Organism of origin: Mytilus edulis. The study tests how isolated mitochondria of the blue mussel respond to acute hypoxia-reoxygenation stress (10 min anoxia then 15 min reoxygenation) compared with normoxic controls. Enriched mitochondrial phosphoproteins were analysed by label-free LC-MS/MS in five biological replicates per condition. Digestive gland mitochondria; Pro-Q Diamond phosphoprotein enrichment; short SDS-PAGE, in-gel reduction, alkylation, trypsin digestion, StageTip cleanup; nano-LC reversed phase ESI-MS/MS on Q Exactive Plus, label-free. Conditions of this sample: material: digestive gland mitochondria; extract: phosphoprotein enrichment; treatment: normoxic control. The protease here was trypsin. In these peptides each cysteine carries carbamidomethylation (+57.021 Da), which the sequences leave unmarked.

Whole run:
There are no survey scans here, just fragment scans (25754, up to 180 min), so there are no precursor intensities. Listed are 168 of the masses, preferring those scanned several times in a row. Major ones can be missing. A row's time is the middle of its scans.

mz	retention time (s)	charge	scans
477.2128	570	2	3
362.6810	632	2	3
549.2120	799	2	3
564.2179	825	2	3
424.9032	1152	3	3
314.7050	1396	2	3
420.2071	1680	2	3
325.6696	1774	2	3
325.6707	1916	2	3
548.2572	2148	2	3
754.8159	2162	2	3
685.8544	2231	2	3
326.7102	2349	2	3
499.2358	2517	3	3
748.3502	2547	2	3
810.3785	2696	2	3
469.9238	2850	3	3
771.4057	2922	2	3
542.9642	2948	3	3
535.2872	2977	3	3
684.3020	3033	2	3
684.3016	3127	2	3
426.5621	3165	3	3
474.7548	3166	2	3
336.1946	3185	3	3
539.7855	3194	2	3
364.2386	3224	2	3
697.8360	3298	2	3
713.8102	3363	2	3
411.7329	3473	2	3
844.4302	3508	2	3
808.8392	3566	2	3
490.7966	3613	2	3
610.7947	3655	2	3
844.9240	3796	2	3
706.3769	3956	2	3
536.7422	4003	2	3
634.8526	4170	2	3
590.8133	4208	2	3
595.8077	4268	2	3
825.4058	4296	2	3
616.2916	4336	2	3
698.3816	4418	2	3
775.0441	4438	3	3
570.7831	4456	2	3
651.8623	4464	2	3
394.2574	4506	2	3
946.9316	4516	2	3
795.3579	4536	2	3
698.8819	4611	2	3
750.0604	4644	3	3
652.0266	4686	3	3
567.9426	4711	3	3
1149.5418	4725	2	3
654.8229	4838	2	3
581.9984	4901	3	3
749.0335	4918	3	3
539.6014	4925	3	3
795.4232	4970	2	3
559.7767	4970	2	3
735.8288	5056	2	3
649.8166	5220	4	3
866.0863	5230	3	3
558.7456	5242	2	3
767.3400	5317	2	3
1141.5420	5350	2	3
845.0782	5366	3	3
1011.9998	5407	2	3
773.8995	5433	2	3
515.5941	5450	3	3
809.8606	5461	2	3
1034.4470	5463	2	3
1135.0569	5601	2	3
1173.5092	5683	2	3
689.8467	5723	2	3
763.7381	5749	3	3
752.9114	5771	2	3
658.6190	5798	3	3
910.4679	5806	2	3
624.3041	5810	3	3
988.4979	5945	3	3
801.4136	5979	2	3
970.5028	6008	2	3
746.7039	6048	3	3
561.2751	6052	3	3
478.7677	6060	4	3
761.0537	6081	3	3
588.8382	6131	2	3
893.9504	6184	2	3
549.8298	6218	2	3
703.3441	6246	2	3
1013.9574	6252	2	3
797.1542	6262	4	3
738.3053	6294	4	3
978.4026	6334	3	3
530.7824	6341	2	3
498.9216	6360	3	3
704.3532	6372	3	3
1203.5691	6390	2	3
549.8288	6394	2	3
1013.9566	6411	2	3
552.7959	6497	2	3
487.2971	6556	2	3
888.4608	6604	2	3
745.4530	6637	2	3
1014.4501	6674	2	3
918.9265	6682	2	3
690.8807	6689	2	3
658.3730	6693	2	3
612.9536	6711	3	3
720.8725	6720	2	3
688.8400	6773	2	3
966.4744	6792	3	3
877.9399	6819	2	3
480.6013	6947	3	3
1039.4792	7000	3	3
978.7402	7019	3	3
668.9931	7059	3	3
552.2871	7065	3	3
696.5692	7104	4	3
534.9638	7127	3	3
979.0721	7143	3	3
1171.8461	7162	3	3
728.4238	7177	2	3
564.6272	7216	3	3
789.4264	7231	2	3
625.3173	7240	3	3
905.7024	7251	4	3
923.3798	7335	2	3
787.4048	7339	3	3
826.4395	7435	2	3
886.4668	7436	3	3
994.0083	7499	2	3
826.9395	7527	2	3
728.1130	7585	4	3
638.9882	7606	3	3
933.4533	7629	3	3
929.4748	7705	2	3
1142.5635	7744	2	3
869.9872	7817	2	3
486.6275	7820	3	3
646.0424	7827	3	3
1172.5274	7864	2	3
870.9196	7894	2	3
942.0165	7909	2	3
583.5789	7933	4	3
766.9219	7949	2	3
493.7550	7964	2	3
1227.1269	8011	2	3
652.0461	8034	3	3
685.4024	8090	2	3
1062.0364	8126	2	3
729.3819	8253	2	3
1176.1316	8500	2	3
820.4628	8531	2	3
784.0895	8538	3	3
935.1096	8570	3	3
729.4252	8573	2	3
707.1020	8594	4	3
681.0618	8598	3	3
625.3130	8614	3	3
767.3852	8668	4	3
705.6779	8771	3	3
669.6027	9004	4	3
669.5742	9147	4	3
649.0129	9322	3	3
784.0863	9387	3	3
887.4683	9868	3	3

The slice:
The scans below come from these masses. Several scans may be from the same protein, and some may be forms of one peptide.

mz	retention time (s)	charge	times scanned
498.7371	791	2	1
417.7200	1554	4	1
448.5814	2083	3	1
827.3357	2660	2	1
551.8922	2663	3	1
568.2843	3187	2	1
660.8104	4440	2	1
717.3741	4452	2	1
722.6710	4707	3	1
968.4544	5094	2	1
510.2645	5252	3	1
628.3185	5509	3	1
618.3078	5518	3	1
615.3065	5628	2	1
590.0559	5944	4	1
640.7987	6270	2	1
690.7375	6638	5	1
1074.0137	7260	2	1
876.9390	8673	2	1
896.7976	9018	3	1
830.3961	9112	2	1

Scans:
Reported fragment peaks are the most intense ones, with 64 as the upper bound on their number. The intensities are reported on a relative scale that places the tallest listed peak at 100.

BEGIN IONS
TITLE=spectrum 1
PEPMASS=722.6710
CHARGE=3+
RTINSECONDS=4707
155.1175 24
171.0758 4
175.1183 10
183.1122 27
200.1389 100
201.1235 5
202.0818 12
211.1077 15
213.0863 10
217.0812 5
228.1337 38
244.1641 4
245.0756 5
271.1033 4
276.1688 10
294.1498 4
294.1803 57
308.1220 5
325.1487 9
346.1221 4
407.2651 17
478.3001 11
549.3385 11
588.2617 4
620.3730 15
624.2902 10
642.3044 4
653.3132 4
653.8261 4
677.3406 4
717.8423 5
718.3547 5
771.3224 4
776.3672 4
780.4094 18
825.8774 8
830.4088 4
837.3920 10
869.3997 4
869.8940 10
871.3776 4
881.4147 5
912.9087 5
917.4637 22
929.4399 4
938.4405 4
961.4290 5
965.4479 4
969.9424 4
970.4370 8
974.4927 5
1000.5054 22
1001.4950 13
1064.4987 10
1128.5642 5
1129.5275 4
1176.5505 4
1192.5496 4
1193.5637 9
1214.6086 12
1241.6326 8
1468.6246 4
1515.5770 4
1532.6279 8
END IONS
Call: NLNSSTDELQM(+15.99)HCAAAIFK, probability 0.99
Assigned peaks: a2 at 200.1389, y2 at 294.1803, b2 at 228.1337, y9-CH4SO at 1000.5054, y8 at 917.4637, y7 at 780.4094, y3 at 407.2651, b2-NH3 at 211.1077, y6 at 620.3730, internal NS at 202.0818, y5 at 549.3385, y4 at 478.3001, y9 at 1064.4987, y2-H2O at 276.1688, b3-NH3 at 325.1487, y17^2 13C at 970.4370, y14^2 at 825.8774, internal TD at 217.0812, y16^2 at 912.9087, internal DE at 245.0756, y10-CH4SO at 1128.5642, y12^2 at 717.8423, y17-NH3^2 at 961.4290, y10 at 1192.5496, y17^2 at 969.9424, y15^2 at 869.3997, y10-NH3^2 at 588.2617, internal TDE at 346.1221, y11^2 at 653.3132, b16-H2O^2 at 871.3776

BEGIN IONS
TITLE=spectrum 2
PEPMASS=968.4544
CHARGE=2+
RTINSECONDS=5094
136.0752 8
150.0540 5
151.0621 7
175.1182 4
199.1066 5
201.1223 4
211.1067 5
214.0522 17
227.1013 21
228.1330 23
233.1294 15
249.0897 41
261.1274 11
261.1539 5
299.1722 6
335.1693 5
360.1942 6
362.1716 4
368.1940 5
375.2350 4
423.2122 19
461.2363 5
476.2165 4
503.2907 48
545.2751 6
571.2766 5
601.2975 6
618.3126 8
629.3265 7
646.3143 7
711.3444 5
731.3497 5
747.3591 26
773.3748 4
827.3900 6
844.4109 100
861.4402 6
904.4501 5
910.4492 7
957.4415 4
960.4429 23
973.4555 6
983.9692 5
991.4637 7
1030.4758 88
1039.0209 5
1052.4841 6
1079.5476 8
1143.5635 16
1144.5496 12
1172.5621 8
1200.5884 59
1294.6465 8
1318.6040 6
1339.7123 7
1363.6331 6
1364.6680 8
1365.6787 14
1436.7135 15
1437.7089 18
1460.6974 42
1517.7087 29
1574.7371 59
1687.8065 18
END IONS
Call: TM(+15.99)IGGPYGLGEPEDQSLR, probability 0.99
Assigned peaks: y7 at 844.4109, y9 at 1030.4758, y11 at 1200.5884, y15 at 1574.7371, y4 at 503.2907, y13 at 1460.6974, b2 at 249.0897, y14 at 1517.7087, y6 at 747.3591, internal EP at 227.1013, y16 at 1687.8065, y10 at 1143.5635, internal M(+15.99)I-CO at 233.1294, internal M(+15.99)I at 261.1274, y5 at 618.3126, imm Y at 136.0752, y12 at 1363.6331, y7-NH3 at 827.3900, b13 at 1318.6040, y5-NH3 at 601.2975, y8 at 973.4555, internal EP-CO at 199.1066, y1 at 175.1182, b3 at 362.1716, y3 at 375.2350, internal SL at 201.1223, b5 at 476.2165
Likely also present: VQASLAANTFAITGQAENK (2+, m/z 967.50): b2 at 228.1330, y2 at 261.1539, b3 at 299.1722, y4 at 461.2363, y6 at 646.3143, y13 at 1364.6680

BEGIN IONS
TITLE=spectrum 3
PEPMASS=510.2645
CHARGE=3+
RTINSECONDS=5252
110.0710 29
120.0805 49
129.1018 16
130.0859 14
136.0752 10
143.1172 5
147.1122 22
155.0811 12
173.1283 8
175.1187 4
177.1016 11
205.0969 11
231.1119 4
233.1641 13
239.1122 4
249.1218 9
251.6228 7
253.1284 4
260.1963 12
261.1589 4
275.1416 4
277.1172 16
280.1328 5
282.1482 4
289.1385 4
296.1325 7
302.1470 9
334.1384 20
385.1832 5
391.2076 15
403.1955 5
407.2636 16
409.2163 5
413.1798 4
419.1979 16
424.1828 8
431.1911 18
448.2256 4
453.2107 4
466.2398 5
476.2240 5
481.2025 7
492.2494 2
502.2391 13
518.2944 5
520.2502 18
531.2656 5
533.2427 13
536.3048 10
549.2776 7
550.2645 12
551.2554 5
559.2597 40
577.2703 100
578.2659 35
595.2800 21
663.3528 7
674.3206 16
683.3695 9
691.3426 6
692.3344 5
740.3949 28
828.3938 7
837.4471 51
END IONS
Call: EGLHTGPPGFEFIK, probability 0.99
Assigned peaks: b6-H2O at 577.2703, y7 at 837.4471, imm F at 120.0805, imm H at 110.0710, y6 at 740.3949, y1 at 147.1122, b6 at 595.2800, internal GFE at 334.1384, internal PGFE at 431.1911, b5-H2O at 520.2502, b7-H2O at 674.3206, internal FE at 277.1172, y3 at 407.2636, y1-H2O at 129.1018, b4-H2O at 419.1979, y1-NH3 at 130.0859, internal FI-CO at 233.1641, internal GP at 155.0811, y2 at 260.1963, internal GF at 205.0969, internal GF-CO at 177.1016, y4 at 536.3048, y5 at 683.3695, internal PGF at 302.1470, internal FE-CO at 249.1218, internal FEF at 424.1828, b9-H2O at 828.3938, internal HTG at 296.1325, internal GFEF at 481.2025, y12-NH3^2 at 663.3528, internal PGFEFI at 691.3426, y4-H2O at 518.2944, b7 at 692.3344, internal GLHT at 409.2163, internal HT at 239.1122, b6-H2O^2 at 289.1385, internal FI at 261.1589

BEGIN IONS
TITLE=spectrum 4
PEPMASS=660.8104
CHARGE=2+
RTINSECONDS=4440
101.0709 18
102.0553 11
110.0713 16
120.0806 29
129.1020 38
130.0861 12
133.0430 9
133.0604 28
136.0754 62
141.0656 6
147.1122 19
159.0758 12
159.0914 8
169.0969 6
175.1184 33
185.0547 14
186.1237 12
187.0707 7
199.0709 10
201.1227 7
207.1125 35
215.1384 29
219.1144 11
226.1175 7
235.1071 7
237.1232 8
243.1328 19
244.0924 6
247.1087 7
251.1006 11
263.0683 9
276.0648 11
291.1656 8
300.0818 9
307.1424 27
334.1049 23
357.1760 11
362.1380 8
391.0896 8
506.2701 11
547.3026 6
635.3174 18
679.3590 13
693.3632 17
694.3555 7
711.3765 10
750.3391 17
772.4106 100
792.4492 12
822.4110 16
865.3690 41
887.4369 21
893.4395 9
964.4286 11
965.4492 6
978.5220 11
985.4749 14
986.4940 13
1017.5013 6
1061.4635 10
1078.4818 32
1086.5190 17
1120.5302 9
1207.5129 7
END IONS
Call: ADM(+15.99)VDPQQLMR picked at isotope +1, probability 0.99
Assigned peaks: y6 at 772.4106, y1 at 175.1184, b3 at 334.1049, y7 at 887.4369, imm Q at 101.0709, a2 at 159.0758, internal DM(+15.99)V at 362.1380, b2 at 187.0707, y4 at 547.3026

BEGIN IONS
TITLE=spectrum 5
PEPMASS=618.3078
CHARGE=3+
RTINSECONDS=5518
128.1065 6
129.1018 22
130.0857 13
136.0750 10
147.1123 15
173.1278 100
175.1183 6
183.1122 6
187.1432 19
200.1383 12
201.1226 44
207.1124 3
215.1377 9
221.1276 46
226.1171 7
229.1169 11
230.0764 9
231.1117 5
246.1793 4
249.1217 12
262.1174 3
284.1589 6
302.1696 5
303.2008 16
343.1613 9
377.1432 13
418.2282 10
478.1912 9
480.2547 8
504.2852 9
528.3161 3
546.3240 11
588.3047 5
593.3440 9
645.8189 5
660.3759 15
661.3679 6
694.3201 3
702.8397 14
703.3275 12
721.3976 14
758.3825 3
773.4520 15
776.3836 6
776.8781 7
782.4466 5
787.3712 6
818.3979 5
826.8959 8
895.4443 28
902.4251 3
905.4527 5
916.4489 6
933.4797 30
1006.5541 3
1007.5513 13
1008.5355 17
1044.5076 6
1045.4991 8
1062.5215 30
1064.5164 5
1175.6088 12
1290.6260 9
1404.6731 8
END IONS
Call: SLTFNDLECLNKDGVK, probability 0.99
Assigned peaks: a2 at 173.1278, internal TF-CO at 221.1276, b2 at 201.1226, y8 at 933.4797, y9 at 1062.5215, y1-H2O at 129.1018, internal LT-CO at 187.1432, y3 at 303.2008, y1 at 147.1123, y7 at 773.4520, y12^2 at 702.8397, internal FND at 377.1432, y1-NH3 at 130.0857, y10 at 1175.6088, internal TF at 249.1217, internal DL at 229.1169, y5 at 546.3240, y4 at 418.2282, internal LT at 215.1377, y11 at 1290.6260, internal ND at 230.0764, internal TFND at 478.1912, internal NDL at 343.1613, y12 at 1404.6731, y9-NH3 at 1045.4991, y14^2 at 826.8959, y13^2 13C at 776.8781, y13^2 at 776.3836, b3-H2O at 284.1589, y8-NH3 at 916.4489, y9-H2O at 1044.5076, b2-H2O at 183.1122, b3 at 302.1696, y10^2 at 588.3047, internal TF-H2O at 231.1117, y11^2 at 645.8189, y2 at 246.1793, y12-NH3^2 at 694.3201, b8-H2O at 902.4251, internal FN at 262.1174, y5-H2O at 528.3161

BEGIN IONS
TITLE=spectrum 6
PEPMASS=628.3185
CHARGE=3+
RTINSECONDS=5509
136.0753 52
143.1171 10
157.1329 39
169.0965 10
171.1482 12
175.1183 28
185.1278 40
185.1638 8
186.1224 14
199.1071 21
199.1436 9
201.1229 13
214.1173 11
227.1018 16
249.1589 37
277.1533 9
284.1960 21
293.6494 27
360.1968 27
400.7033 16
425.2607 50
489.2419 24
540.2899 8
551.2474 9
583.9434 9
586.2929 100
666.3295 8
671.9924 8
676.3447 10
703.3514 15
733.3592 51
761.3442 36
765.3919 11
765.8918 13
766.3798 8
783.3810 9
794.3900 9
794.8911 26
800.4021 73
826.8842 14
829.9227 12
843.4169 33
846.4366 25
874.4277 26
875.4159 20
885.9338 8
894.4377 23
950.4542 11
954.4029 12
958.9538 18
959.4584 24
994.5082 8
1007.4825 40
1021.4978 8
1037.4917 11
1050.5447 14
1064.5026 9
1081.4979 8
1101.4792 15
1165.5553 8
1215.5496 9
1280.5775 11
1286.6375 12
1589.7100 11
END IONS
Call: YLPTKDDGFIFPEGAGR, probability 0.99
Assigned peaks: y6 at 586.2929, imm Y at 136.0753, y7 at 733.3592, a2 at 249.1589, y1 at 175.1183, y6^2 at 293.6494, y4 at 360.1968, y15-H2O^2 at 794.8911, y8 at 846.4366, y5 at 489.2419, y10 at 1050.5447, b9 at 1037.4917, y12 at 1280.5775, b2 at 277.1533, y11 at 1165.5553

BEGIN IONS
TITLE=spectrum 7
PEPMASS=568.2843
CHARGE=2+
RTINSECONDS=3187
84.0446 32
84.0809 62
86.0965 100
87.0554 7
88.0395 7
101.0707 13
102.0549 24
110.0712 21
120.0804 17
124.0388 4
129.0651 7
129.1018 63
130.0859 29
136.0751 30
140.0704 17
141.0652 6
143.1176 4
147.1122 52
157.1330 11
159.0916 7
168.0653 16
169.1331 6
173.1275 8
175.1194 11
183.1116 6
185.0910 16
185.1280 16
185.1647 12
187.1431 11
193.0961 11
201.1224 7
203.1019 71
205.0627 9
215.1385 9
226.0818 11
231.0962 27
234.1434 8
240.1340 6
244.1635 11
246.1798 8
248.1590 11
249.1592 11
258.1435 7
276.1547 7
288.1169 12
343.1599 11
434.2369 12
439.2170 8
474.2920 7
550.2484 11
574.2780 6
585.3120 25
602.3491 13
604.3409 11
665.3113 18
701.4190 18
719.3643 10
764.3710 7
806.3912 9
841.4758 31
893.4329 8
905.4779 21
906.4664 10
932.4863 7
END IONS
Call: TEGM(+15.99)VQDLVK, probability 0.99
Assigned peaks: imm L/I at 86.0965, a2 at 203.1019, y1-H2O at 129.1018, imm K-NH3 at 84.0809, y1 at 147.1122, imm E-H2O at 84.0446, y8-CH4SO at 841.4758, y1-NH3 at 130.0859, b2 at 231.0962, imm E at 102.0549, y8 at 905.4779, y6 at 701.4190, imm Q at 101.0707, y5 at 602.3491, b3 at 288.1169, internal VQD at 343.1599, y2 at 246.1798, y4 at 474.2920, imm D at 88.0395

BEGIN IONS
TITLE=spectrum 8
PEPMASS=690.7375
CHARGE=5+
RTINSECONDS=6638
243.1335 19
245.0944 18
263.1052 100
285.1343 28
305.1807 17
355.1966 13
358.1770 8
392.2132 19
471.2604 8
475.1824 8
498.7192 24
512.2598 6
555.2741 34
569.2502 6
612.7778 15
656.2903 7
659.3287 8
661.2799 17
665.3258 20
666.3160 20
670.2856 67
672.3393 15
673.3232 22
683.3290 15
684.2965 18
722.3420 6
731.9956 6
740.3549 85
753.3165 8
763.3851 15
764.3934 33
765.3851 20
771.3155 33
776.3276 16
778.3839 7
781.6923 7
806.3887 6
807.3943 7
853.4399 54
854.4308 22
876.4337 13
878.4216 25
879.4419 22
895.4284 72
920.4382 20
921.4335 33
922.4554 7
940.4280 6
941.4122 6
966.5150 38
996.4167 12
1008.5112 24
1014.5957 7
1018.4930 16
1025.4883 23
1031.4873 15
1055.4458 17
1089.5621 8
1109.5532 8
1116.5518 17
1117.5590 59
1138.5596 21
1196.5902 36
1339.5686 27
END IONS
Call: FHDFHSPQLDDPDFDAKPM(+15.99)ILLIGQYSTGK picked at isotope +1, probability 0.90
Assigned peaks: y7 at 740.3549, b11^2 at 670.2856, y8 at 853.4399, y9 at 966.5150, y5 at 555.2741, b6 at 771.3155, b2 at 285.1343, b11 at 1339.5686, b8^2 at 498.7192, y6-H2O at 665.3258, y6-NH3 at 666.3160, y4 at 392.2132, internal PM(+15.99) at 245.0944, b5 at 684.2965, y3 at 305.1807, b11-H2O^2 at 661.2799, b13^2 at 776.3276, y6 at 683.3290, b10^2 at 612.7778, b8 at 996.4167, internal PM(+15.99)IL at 471.2604, b6-H2O at 753.3165, internal PM(+15.99)I at 358.1770, internal DPDF at 475.1824, y25^3 at 922.4554, a5 at 656.2903, y7-H2O at 722.3420

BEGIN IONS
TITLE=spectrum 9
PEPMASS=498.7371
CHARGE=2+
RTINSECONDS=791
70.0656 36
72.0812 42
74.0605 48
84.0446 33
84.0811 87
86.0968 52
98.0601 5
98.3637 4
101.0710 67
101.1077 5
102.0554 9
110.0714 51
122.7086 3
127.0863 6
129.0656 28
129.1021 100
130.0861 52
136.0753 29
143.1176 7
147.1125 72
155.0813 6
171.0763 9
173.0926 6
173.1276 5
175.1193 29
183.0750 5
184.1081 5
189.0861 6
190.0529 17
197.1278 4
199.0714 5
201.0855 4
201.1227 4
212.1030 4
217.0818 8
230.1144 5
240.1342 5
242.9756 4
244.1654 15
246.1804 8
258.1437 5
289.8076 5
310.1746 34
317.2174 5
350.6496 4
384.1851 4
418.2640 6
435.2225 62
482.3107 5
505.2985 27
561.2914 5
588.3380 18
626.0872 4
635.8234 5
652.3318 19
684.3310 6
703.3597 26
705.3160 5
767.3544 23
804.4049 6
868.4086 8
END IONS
Call: GATDM(+15.99)STAVK, probability 0.99
Assigned peaks: y1-H2O at 129.1021, imm K-NH3 at 84.0811, y1 at 147.1125, a2 at 101.0710, y1-NH3 at 130.0861, imm T at 74.0605, imm V at 72.0812, b2 at 129.0656, y5 at 505.2985, y7-CH4SO at 703.3597, y7 at 767.3544, y6 at 652.3318, y6-CH4SO at 588.3380, y8 at 868.4086, y2 at 246.1804, y8-CH4SO at 804.4049, y4 at 418.2640, y3 at 317.2174, imm K at 101.1077, b3 at 230.1144, y7^2 at 384.1851, b3-H2O at 212.1030

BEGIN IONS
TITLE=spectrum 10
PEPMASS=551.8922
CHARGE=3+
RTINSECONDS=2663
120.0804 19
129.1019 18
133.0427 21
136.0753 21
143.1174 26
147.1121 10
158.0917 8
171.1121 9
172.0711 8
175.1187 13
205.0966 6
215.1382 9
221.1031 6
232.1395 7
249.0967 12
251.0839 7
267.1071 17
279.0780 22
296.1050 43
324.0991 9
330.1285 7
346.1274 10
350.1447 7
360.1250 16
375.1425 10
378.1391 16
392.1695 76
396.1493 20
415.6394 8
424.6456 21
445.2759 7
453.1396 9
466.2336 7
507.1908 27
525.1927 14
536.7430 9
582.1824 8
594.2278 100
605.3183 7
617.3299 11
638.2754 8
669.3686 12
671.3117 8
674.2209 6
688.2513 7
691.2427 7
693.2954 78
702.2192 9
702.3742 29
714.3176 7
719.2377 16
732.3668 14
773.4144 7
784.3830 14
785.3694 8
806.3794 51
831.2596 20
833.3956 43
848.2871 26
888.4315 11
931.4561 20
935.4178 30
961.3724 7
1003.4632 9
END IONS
Call: CYEEHEIVSDCGR, probability 0.99
Assigned peaks: y5 at 594.2278, y6 at 693.2954, y3 at 392.1695, y7 at 806.3794, a2 at 296.1050, y8 at 935.4178, y4 at 507.1908, b6 at 848.2871, imm Y at 136.0753, b6^2 at 424.6456, a1 at 133.0427, internal EEH at 396.1493, internal EH at 267.1071, internal EEH-H2O at 378.1391, b5^2 at 360.1250, b5 at 719.2377, internal EEHE at 525.1927, y1 at 175.1187, internal EH-H2O at 249.0967, y3-NH3 at 375.1425, y9^2 at 536.7430, b3 at 453.1396, b2 at 324.0991, b6-H2O^2 at 415.6394, b4 at 582.1824, y1-NH3 at 158.0917, y2 at 232.1395, b7 at 961.3724, a5 at 691.2427

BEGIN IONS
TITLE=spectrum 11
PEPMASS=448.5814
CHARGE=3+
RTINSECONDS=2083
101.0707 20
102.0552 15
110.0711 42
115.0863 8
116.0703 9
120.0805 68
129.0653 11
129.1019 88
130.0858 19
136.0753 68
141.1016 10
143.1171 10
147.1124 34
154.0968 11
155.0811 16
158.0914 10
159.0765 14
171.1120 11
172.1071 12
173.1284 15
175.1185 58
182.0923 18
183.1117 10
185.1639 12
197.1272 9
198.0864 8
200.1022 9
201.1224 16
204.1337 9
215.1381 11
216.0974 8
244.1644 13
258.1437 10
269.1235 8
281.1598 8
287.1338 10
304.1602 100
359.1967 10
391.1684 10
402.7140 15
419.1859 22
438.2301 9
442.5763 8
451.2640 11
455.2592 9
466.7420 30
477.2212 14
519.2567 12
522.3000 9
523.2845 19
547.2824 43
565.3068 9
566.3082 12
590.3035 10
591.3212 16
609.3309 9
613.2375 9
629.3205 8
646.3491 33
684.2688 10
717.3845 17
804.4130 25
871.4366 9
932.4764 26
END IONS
Call: QAVLGASAVKDER, probability 0.99
Assigned peaks: y2 at 304.1602, y1 at 175.1185, y4 at 547.2824, y5 at 646.3491, y9^2 at 466.7420, y9 at 932.4764, y7 at 804.4130, y3 at 419.1859, a1 at 101.0707, y10^2 at 523.2845, b2-H2O at 182.0923, y6 at 717.3845, y7^2 at 402.7140, imm E at 102.0552, internal AS at 159.0765, a2 at 172.1071, internal GA at 129.0653, b5-H2O at 451.2640, internal AV at 171.1120, internal AV-CO at 143.1171, y1-NH3 at 158.0914, internal SAV at 258.1437, y6^2 at 359.1967, y2-NH3 at 287.1338, b6-H2O at 522.3000, y8^2 at 438.2301, b7-H2O at 609.3309, b2 at 200.1022, b3-H2O at 281.1598, y5-NH3 at 629.3205, internal GAS at 216.0974, internal GAS-H2O at 198.0864, parent-H2O^3 at 442.5763

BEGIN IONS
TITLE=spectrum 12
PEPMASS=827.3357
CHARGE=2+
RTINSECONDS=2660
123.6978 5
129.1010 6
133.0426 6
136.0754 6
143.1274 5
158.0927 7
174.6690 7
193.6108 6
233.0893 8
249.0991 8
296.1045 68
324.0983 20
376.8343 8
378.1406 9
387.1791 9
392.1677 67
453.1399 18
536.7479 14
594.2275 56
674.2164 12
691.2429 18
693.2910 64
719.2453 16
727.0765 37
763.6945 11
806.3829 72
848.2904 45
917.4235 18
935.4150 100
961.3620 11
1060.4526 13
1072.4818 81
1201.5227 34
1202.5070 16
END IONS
Same neutral mass as scan 10, in a different charge state and at about the same time. The peaks in common include that scan's b6, b7, y3, y5, y6, y7, y8 and y9^2.
Call: CYEEHEIVSDCGR, probability 0.99
Assigned peaks: y8 at 935.4150, y9 at 1072.4818, y7 at 806.3829, a2 at 296.1045, y3 at 392.1677, y6 at 693.2910, y5 at 594.2275, b6 at 848.2904, y10 at 1201.5227, b2 at 324.0983, y8-H2O at 917.4235, b3 at 453.1399, a5 at 691.2429, b5 at 719.2453, y9^2 at 536.7479, b8 at 1060.4526, b7 at 961.3620, y1-NH3 at 158.0927, imm Y at 136.0754, a1 at 133.0426

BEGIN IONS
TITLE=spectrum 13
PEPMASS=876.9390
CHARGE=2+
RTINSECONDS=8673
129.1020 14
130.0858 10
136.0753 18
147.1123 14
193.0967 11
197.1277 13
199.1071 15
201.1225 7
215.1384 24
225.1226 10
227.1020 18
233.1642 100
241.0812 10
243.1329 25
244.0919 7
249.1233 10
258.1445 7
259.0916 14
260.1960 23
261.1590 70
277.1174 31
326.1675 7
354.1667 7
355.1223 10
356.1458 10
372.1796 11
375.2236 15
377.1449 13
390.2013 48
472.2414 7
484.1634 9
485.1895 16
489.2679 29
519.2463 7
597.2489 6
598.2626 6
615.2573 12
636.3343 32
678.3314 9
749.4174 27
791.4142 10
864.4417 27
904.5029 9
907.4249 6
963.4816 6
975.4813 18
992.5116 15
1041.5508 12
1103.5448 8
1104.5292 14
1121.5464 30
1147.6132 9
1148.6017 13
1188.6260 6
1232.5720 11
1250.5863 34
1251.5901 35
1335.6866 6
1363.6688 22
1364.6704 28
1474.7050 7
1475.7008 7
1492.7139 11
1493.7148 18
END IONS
Call: LFELEEQDLFNDLK, probability 0.99
Assigned peaks: a2 at 233.1642, b2 at 261.1590, b3 at 390.2013, y10 13C at 1251.5901, y10 at 1250.5863, y5 at 636.3343, internal FE at 277.1174, y9 at 1121.5464, y4 at 489.2679, y11 13C at 1364.6704, y6 at 749.4174, y7 at 864.4417, internal EL at 243.1329, internal EL-CO at 215.1384, y2 at 260.1960, y11 at 1363.6688, y8-NH3 at 975.4813, y12 13C at 1493.7148, y3 at 375.2236, y8 at 992.5116, y1-H2O at 129.1020, y1 at 147.1123, internal EE at 259.0916, internal FND at 377.1449, y12 at 1492.7139, y10-H2O at 1232.5720, internal FE-CO at 249.1233, internal EE-H2O at 241.0812, internal EL-H2O at 225.1226, y1-NH3 at 130.0858, y12-H2O 13C at 1475.7008, internal FELE at 519.2463, y12-H2O at 1474.7050, internal QD at 244.0919, y4-NH3 at 472.2414

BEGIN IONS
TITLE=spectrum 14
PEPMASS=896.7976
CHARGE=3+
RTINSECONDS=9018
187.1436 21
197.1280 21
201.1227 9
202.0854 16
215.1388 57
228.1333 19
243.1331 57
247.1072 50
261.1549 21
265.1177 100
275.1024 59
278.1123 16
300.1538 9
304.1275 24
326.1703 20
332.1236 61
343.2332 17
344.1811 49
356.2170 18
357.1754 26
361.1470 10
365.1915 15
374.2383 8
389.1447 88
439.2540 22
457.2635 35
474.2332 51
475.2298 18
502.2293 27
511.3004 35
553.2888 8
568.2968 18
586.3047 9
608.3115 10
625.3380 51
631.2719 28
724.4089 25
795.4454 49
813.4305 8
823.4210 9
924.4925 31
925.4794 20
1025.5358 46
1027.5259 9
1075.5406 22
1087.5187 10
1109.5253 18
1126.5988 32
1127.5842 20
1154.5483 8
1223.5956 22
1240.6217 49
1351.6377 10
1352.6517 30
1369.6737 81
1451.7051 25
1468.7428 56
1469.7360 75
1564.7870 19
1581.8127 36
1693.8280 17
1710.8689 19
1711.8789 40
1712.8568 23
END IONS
Call: none found

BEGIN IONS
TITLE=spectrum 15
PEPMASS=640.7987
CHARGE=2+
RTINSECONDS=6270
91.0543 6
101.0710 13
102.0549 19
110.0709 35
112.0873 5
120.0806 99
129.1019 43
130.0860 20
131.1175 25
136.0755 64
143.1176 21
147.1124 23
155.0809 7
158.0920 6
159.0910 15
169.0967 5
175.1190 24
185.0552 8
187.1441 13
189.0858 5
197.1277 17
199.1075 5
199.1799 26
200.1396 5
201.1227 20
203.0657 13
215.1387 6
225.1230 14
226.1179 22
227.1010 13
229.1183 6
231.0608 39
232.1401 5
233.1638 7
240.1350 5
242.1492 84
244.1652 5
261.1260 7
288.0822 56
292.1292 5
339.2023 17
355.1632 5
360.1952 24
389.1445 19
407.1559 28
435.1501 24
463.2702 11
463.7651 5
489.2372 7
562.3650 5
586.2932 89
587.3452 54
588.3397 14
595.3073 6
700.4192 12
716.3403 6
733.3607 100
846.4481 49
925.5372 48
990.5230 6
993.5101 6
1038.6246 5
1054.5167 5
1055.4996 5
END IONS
Against scan 6, the neutral mass is about 602.35 Da lighter. The peaks in common include that scan's y1, y4, y5, y6, y7 and y8. Shifted by that mass: scan 6's b9 to 435.1501 (b4 here).
Call: DDGFIFPEGAGR, probability 0.99
Assigned peaks: y7 at 733.3607, imm F at 120.0806, y6 at 586.2932, b3 at 288.0822, y8 at 846.4481, b2 at 231.0608, a4 at 407.1559, y4 at 360.1952, y1 at 175.1190, b4 at 435.1501, imm E at 102.0549, a2 at 203.0657, y5 at 489.2372, y7-NH3 at 716.3403, y9 at 993.5101, y1-NH3 at 158.0920, internal PEGA at 355.1632, imm R-NH3 at 112.0873, y2 at 232.1401

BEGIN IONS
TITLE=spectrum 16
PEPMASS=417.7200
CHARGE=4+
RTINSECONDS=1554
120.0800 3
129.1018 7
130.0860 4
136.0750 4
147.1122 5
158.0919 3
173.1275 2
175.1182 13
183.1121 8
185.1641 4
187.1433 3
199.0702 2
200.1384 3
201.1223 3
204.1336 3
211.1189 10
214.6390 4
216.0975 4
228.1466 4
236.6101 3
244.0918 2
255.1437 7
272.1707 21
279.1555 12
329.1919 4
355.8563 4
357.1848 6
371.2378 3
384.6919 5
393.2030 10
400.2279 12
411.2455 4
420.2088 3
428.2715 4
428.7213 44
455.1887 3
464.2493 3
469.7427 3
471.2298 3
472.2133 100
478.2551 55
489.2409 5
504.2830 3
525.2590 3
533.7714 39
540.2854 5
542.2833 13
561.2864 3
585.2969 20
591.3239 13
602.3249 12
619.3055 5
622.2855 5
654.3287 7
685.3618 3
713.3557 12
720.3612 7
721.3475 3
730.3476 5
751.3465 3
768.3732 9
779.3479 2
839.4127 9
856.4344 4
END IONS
Call: AREDIQVANNERPR, probability 0.99
Assigned peaks: b4 at 472.2133, y8^2 at 478.2551, y7^2 at 428.7213, y9-NH3^2 at 533.7714, y2 at 272.1707, b5 at 585.2969, y1 at 175.1182, y9^2 at 542.2833, b6 at 713.3557, y6^2 at 393.2030, b2-NH3 at 211.1189, y7-NH3 at 839.4127, y6-NH3 at 768.3732, y5-NH3 at 654.3287, y2-NH3 at 255.1437, b3 at 357.1848, y6-NH3^2 at 384.6919, y4-NH3 at 540.2854, y3^2 at 214.6390, a3 at 329.1919, y3 at 428.2715, internal NE-CO at 216.0975, y7 at 856.4344, b2 at 228.1466, y3-NH3 at 411.2455, a6 at 685.3618, y8-NH3^2 at 469.7427, y1-NH3 at 158.0919, b4^2 at 236.6101, y7-NH3^2 at 420.2088, b4-NH3 at 455.1887, internal NE at 244.0918

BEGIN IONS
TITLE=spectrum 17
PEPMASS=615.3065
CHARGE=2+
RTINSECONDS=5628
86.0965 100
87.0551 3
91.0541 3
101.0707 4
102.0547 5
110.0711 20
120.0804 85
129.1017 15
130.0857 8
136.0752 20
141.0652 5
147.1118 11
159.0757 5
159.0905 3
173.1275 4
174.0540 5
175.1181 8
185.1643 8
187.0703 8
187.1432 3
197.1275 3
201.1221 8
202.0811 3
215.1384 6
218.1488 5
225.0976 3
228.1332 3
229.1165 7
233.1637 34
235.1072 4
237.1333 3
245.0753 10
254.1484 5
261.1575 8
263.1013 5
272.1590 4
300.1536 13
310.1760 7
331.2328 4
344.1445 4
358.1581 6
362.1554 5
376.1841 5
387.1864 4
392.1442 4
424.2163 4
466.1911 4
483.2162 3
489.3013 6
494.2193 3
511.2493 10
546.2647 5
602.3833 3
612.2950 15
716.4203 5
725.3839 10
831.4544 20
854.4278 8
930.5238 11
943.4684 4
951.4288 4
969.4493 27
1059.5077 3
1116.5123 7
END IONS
Call: LFDELTSNYK, probability 0.99
Assigned peaks: imm L/I at 86.0965, imm F at 120.0804, a2 at 233.1637, y8 at 969.4493, imm Y at 136.0752, y1-H2O at 129.1017, y5 at 612.2950, y1 at 147.1118, y6 at 725.3839, y4 at 511.2493, internal DE at 245.0753, y1-NH3 at 130.0857, y7 at 854.4278, b2 at 261.1575, y9 at 1116.5123, y2 at 310.1760, internal DEL at 358.1581, internal LT at 215.1384, imm E at 102.0547, b3 at 376.1841, internal FD at 263.1013, y8-H2O at 951.4288, internal FD-CO at 235.1072, y3 at 424.2163, internal TSNY at 466.1911, internal FDE at 392.1442, imm N at 87.0551, y4-NH3 at 494.2193, internal LT-CO at 187.1432, internal SN at 202.0811, internal LT-H2O at 197.1275

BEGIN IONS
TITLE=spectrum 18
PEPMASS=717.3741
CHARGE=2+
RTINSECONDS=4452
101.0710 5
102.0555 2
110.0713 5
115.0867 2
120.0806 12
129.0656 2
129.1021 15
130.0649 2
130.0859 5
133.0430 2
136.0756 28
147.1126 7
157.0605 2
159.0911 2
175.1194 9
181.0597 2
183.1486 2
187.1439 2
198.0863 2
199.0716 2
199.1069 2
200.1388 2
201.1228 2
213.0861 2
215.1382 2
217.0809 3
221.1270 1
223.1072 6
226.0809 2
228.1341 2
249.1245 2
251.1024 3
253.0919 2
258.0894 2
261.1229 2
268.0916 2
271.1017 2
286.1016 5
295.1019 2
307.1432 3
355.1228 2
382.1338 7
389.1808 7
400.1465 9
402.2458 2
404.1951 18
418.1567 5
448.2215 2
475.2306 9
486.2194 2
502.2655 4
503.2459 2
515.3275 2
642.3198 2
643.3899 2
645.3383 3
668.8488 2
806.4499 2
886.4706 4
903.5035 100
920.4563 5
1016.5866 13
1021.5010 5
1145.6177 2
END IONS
Call: GGSSEIPYQIVQR, probability 0.99
Assigned peaks: y7 at 903.5035, imm Y at 136.0756, y8 at 1016.5866, y1 at 175.1194, b5-H2O at 400.1465, internal PYQ at 389.1808, imm Q at 101.0710, b5 at 418.1567, internal IPYQ at 502.2655, y7-NH3 at 886.4706, internal SE at 217.0809, y3 at 402.2458, internal SE-H2O at 199.0716, internal VQ-CO at 200.1388, b4-H2O at 271.1017, y5 at 643.3899, y4 at 515.3275, y6 at 806.4499, internal PY at 261.1229, internal VQ at 228.1341, internal EIPY at 503.2459, imm E at 102.0555

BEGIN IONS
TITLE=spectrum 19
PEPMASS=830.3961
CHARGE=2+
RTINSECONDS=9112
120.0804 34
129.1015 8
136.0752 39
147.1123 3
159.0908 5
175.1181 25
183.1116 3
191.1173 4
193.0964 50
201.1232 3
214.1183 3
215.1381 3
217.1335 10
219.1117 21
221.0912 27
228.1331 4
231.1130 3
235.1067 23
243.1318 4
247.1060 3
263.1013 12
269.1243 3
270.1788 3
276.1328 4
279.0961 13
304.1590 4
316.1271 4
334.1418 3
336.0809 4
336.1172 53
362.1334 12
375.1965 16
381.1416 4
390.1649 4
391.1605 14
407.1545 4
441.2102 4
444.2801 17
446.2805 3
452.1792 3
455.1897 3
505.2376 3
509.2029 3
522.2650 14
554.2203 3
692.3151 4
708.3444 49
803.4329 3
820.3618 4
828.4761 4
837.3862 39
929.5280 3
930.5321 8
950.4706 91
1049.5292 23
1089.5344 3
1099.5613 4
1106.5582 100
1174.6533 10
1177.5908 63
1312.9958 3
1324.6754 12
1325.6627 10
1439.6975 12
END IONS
Call: GYDFAGVLEWFAER, probability 0.99
Assigned peaks: y9 at 1106.5582, y7 at 950.4706, y10 at 1177.5908, b3 at 336.1172, a2 at 193.0964, y5 at 708.3444, y6 at 837.3862, imm Y at 136.0752, imm F at 120.0804, b2 at 221.0912, y1 at 175.1181, y8 at 1049.5292, internal DF-CO at 235.1067, internal FA at 219.1117, y3 at 375.1965, y4 at 522.2650, internal DFAG at 391.1605, internal YD at 279.0961, y12 at 1439.6975, y11 at 1324.6754, internal DF at 263.1013, imm W at 159.0908, internal AGV at 228.1331, y2 at 304.1590, internal FA-CO at 191.1173, internal FAG at 276.1328, y6-NH3 at 820.3618, internal EW at 316.1271, internal LE at 243.1318, b5 at 554.2203, internal LE-CO at 215.1381, y9-NH3 at 1089.5344, y4-NH3 at 505.2376, internal GVL at 270.1788

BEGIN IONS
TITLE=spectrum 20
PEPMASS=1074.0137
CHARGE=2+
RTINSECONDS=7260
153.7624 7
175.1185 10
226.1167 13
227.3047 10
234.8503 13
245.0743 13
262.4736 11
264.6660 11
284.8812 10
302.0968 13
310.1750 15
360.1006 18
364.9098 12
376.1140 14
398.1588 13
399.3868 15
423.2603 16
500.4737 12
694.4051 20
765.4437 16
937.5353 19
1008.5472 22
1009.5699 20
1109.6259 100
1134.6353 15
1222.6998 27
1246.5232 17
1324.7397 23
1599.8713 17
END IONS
Call: GEDDEYNTITAATATGLLYK picked at isotope +1, probability 0.90
Assigned peaks: y11 at 1109.6259, y12 at 1222.6998, y6 at 694.4051, y9 at 937.5353, internal EDD at 360.1006, y3 at 423.2603, y7 at 765.4437, y2 at 310.1750, b3 at 302.0968, internal ED at 245.0743

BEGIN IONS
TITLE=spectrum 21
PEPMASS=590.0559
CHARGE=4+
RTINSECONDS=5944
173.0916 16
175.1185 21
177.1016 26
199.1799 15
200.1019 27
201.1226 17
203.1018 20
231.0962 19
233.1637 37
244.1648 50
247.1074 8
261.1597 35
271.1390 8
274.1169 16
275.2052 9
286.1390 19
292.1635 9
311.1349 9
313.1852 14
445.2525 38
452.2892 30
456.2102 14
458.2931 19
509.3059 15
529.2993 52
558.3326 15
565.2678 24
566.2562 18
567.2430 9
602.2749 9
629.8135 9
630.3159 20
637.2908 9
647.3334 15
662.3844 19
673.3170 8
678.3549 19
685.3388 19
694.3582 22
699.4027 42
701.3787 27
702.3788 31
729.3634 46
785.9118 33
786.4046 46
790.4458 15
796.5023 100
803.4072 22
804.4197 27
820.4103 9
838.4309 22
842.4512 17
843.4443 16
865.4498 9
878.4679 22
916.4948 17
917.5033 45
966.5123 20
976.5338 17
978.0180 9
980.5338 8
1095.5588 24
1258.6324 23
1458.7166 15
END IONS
Call: ATTEAQAIIAQYEKEAEAYKK picked at isotope +1, probability 0.99
Assigned peaks: y12^2 at 729.3634, b8 at 786.4046, y13^2 at 785.9118, y9 at 1095.5588, y10 at 1258.6324, y7 at 838.4309, y10^2 13C at 630.3159, y8 at 966.5123, y11-NH3^2 at 685.3388, y14^2 at 842.4512, b2 at 173.0916, y4 at 509.3059, internal QAI at 313.1852, b5-H2O at 456.2102, y2 at 275.2052, y7-H2O at 820.4103, y10^2 at 629.8135, b6 at 602.2749, b7 at 673.3170, internal AQA at 271.1390

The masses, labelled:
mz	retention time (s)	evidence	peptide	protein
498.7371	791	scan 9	GATDM(+15.99)STAVK	TIM23 (A0A8S3UGZ5)
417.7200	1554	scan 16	AREDIQVANNERPR	Band 7 domain-containing protein (A0A8S3PZF0)
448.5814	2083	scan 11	QAVLGASAVKDER	Nucleoplasmin core domain-containing protein (A0A8S3PV22)
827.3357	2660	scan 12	CYEEHEIVSDCGR	COX assembly mitochondrial protein (A0A8S3PNI6)
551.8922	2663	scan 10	CYEEHEIVSDCGR	COX assembly mitochondrial protein (A0A8S3PNI6)
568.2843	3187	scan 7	TEGM(+15.99)VQDLVK	ARMC4 (A0A8S3U6V1)
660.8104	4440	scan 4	ADM(+15.99)VDPQQLMR picked at isotope +1	EHD1 (A0A8S3VHX9)
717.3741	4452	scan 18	GGSSEIPYQIVQR	RETSAT (A0A8S3RM98)
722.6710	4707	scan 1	NLNSSTDELQM(+15.99)HCAAAIFK	ARMC4 (A0A8S3U6V1)
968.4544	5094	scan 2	TM(+15.99)IGGPYGLGEPEDQSLR	COX assembly mitochondrial protein (A0A8S3PNI6)
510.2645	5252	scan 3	EGLHTGPPGFEFIK	Band 7 domain-containing protein (A0A8S3PZF0)
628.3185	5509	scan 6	YLPTKDDGFIFPEGAGR	TIM23 (A0A8S3UGZ5)
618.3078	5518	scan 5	SLTFNDLECLNKDGVK	Band 7 domain-containing protein (A0A8S3PZF0)
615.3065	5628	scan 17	LFDELTSNYK	Serine/threonine protein phosphatase 2A regulatory subunit (A0A8S3SV87)
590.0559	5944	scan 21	ATTEAQAIIAQYEKEAEAYKK picked at isotope +1	Band 7 domain-containing protein (A0A8S3PZF0)
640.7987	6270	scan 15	DDGFIFPEGAGR	TIM23 (A0A8S3UGZ5)
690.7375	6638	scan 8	FHDFHSPQLDDPDFDAKPM(+15.99)ILLIGQYSTGK picked at isotope +1	EHD1 (A0A8S3VHX9)
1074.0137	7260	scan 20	GEDDEYNTITAATATGLLYK picked at isotope +1	TIM23 (A0A8S3UGZ5)
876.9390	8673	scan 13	LFELEEQDLFNDLK	EHD1 (A0A8S3VHX9)
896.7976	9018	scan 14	no label	-
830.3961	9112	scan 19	GYDFAGVLEWFAER	EHD1 (A0A8S3VHX9)

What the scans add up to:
- Scans 1 and 7: 2 peptides of ARMC4 (MEDL_50795, A0A8S3U6V1). These scans cover residues 129-157 of its 451 residues.
- Scans 2, 10 and 12: 2 peptides of COX assembly mitochondrial protein (MEDL_696, A0A8S3PNI6). These scans cover residues 28-45 and 66-78 of its 165 residues.
- Scans 3, 5, 16 and 21: 4 peptides of Band 7 domain-containing protein (MEDL_3242, A0A8S3PZF0). These scans cover residues 55-68, 75-90, 193-206 and 240-260 of its 298 residues.
- Scans 4, 8, 13 and 19: 4 peptides of EHD1 (MEDL_68841, A0A8S3VHX9). These scans cover residues 40-69, 166-179, 219-229 and 268-281 of its 325 residues.
- Scans 6, 9, 15 and 20: 4 peptides of TIM23 (MEDL_54988, A0A8S3UGZ5). These scans cover residues 44-60, 97-106 and 158-177 of its 216 residues.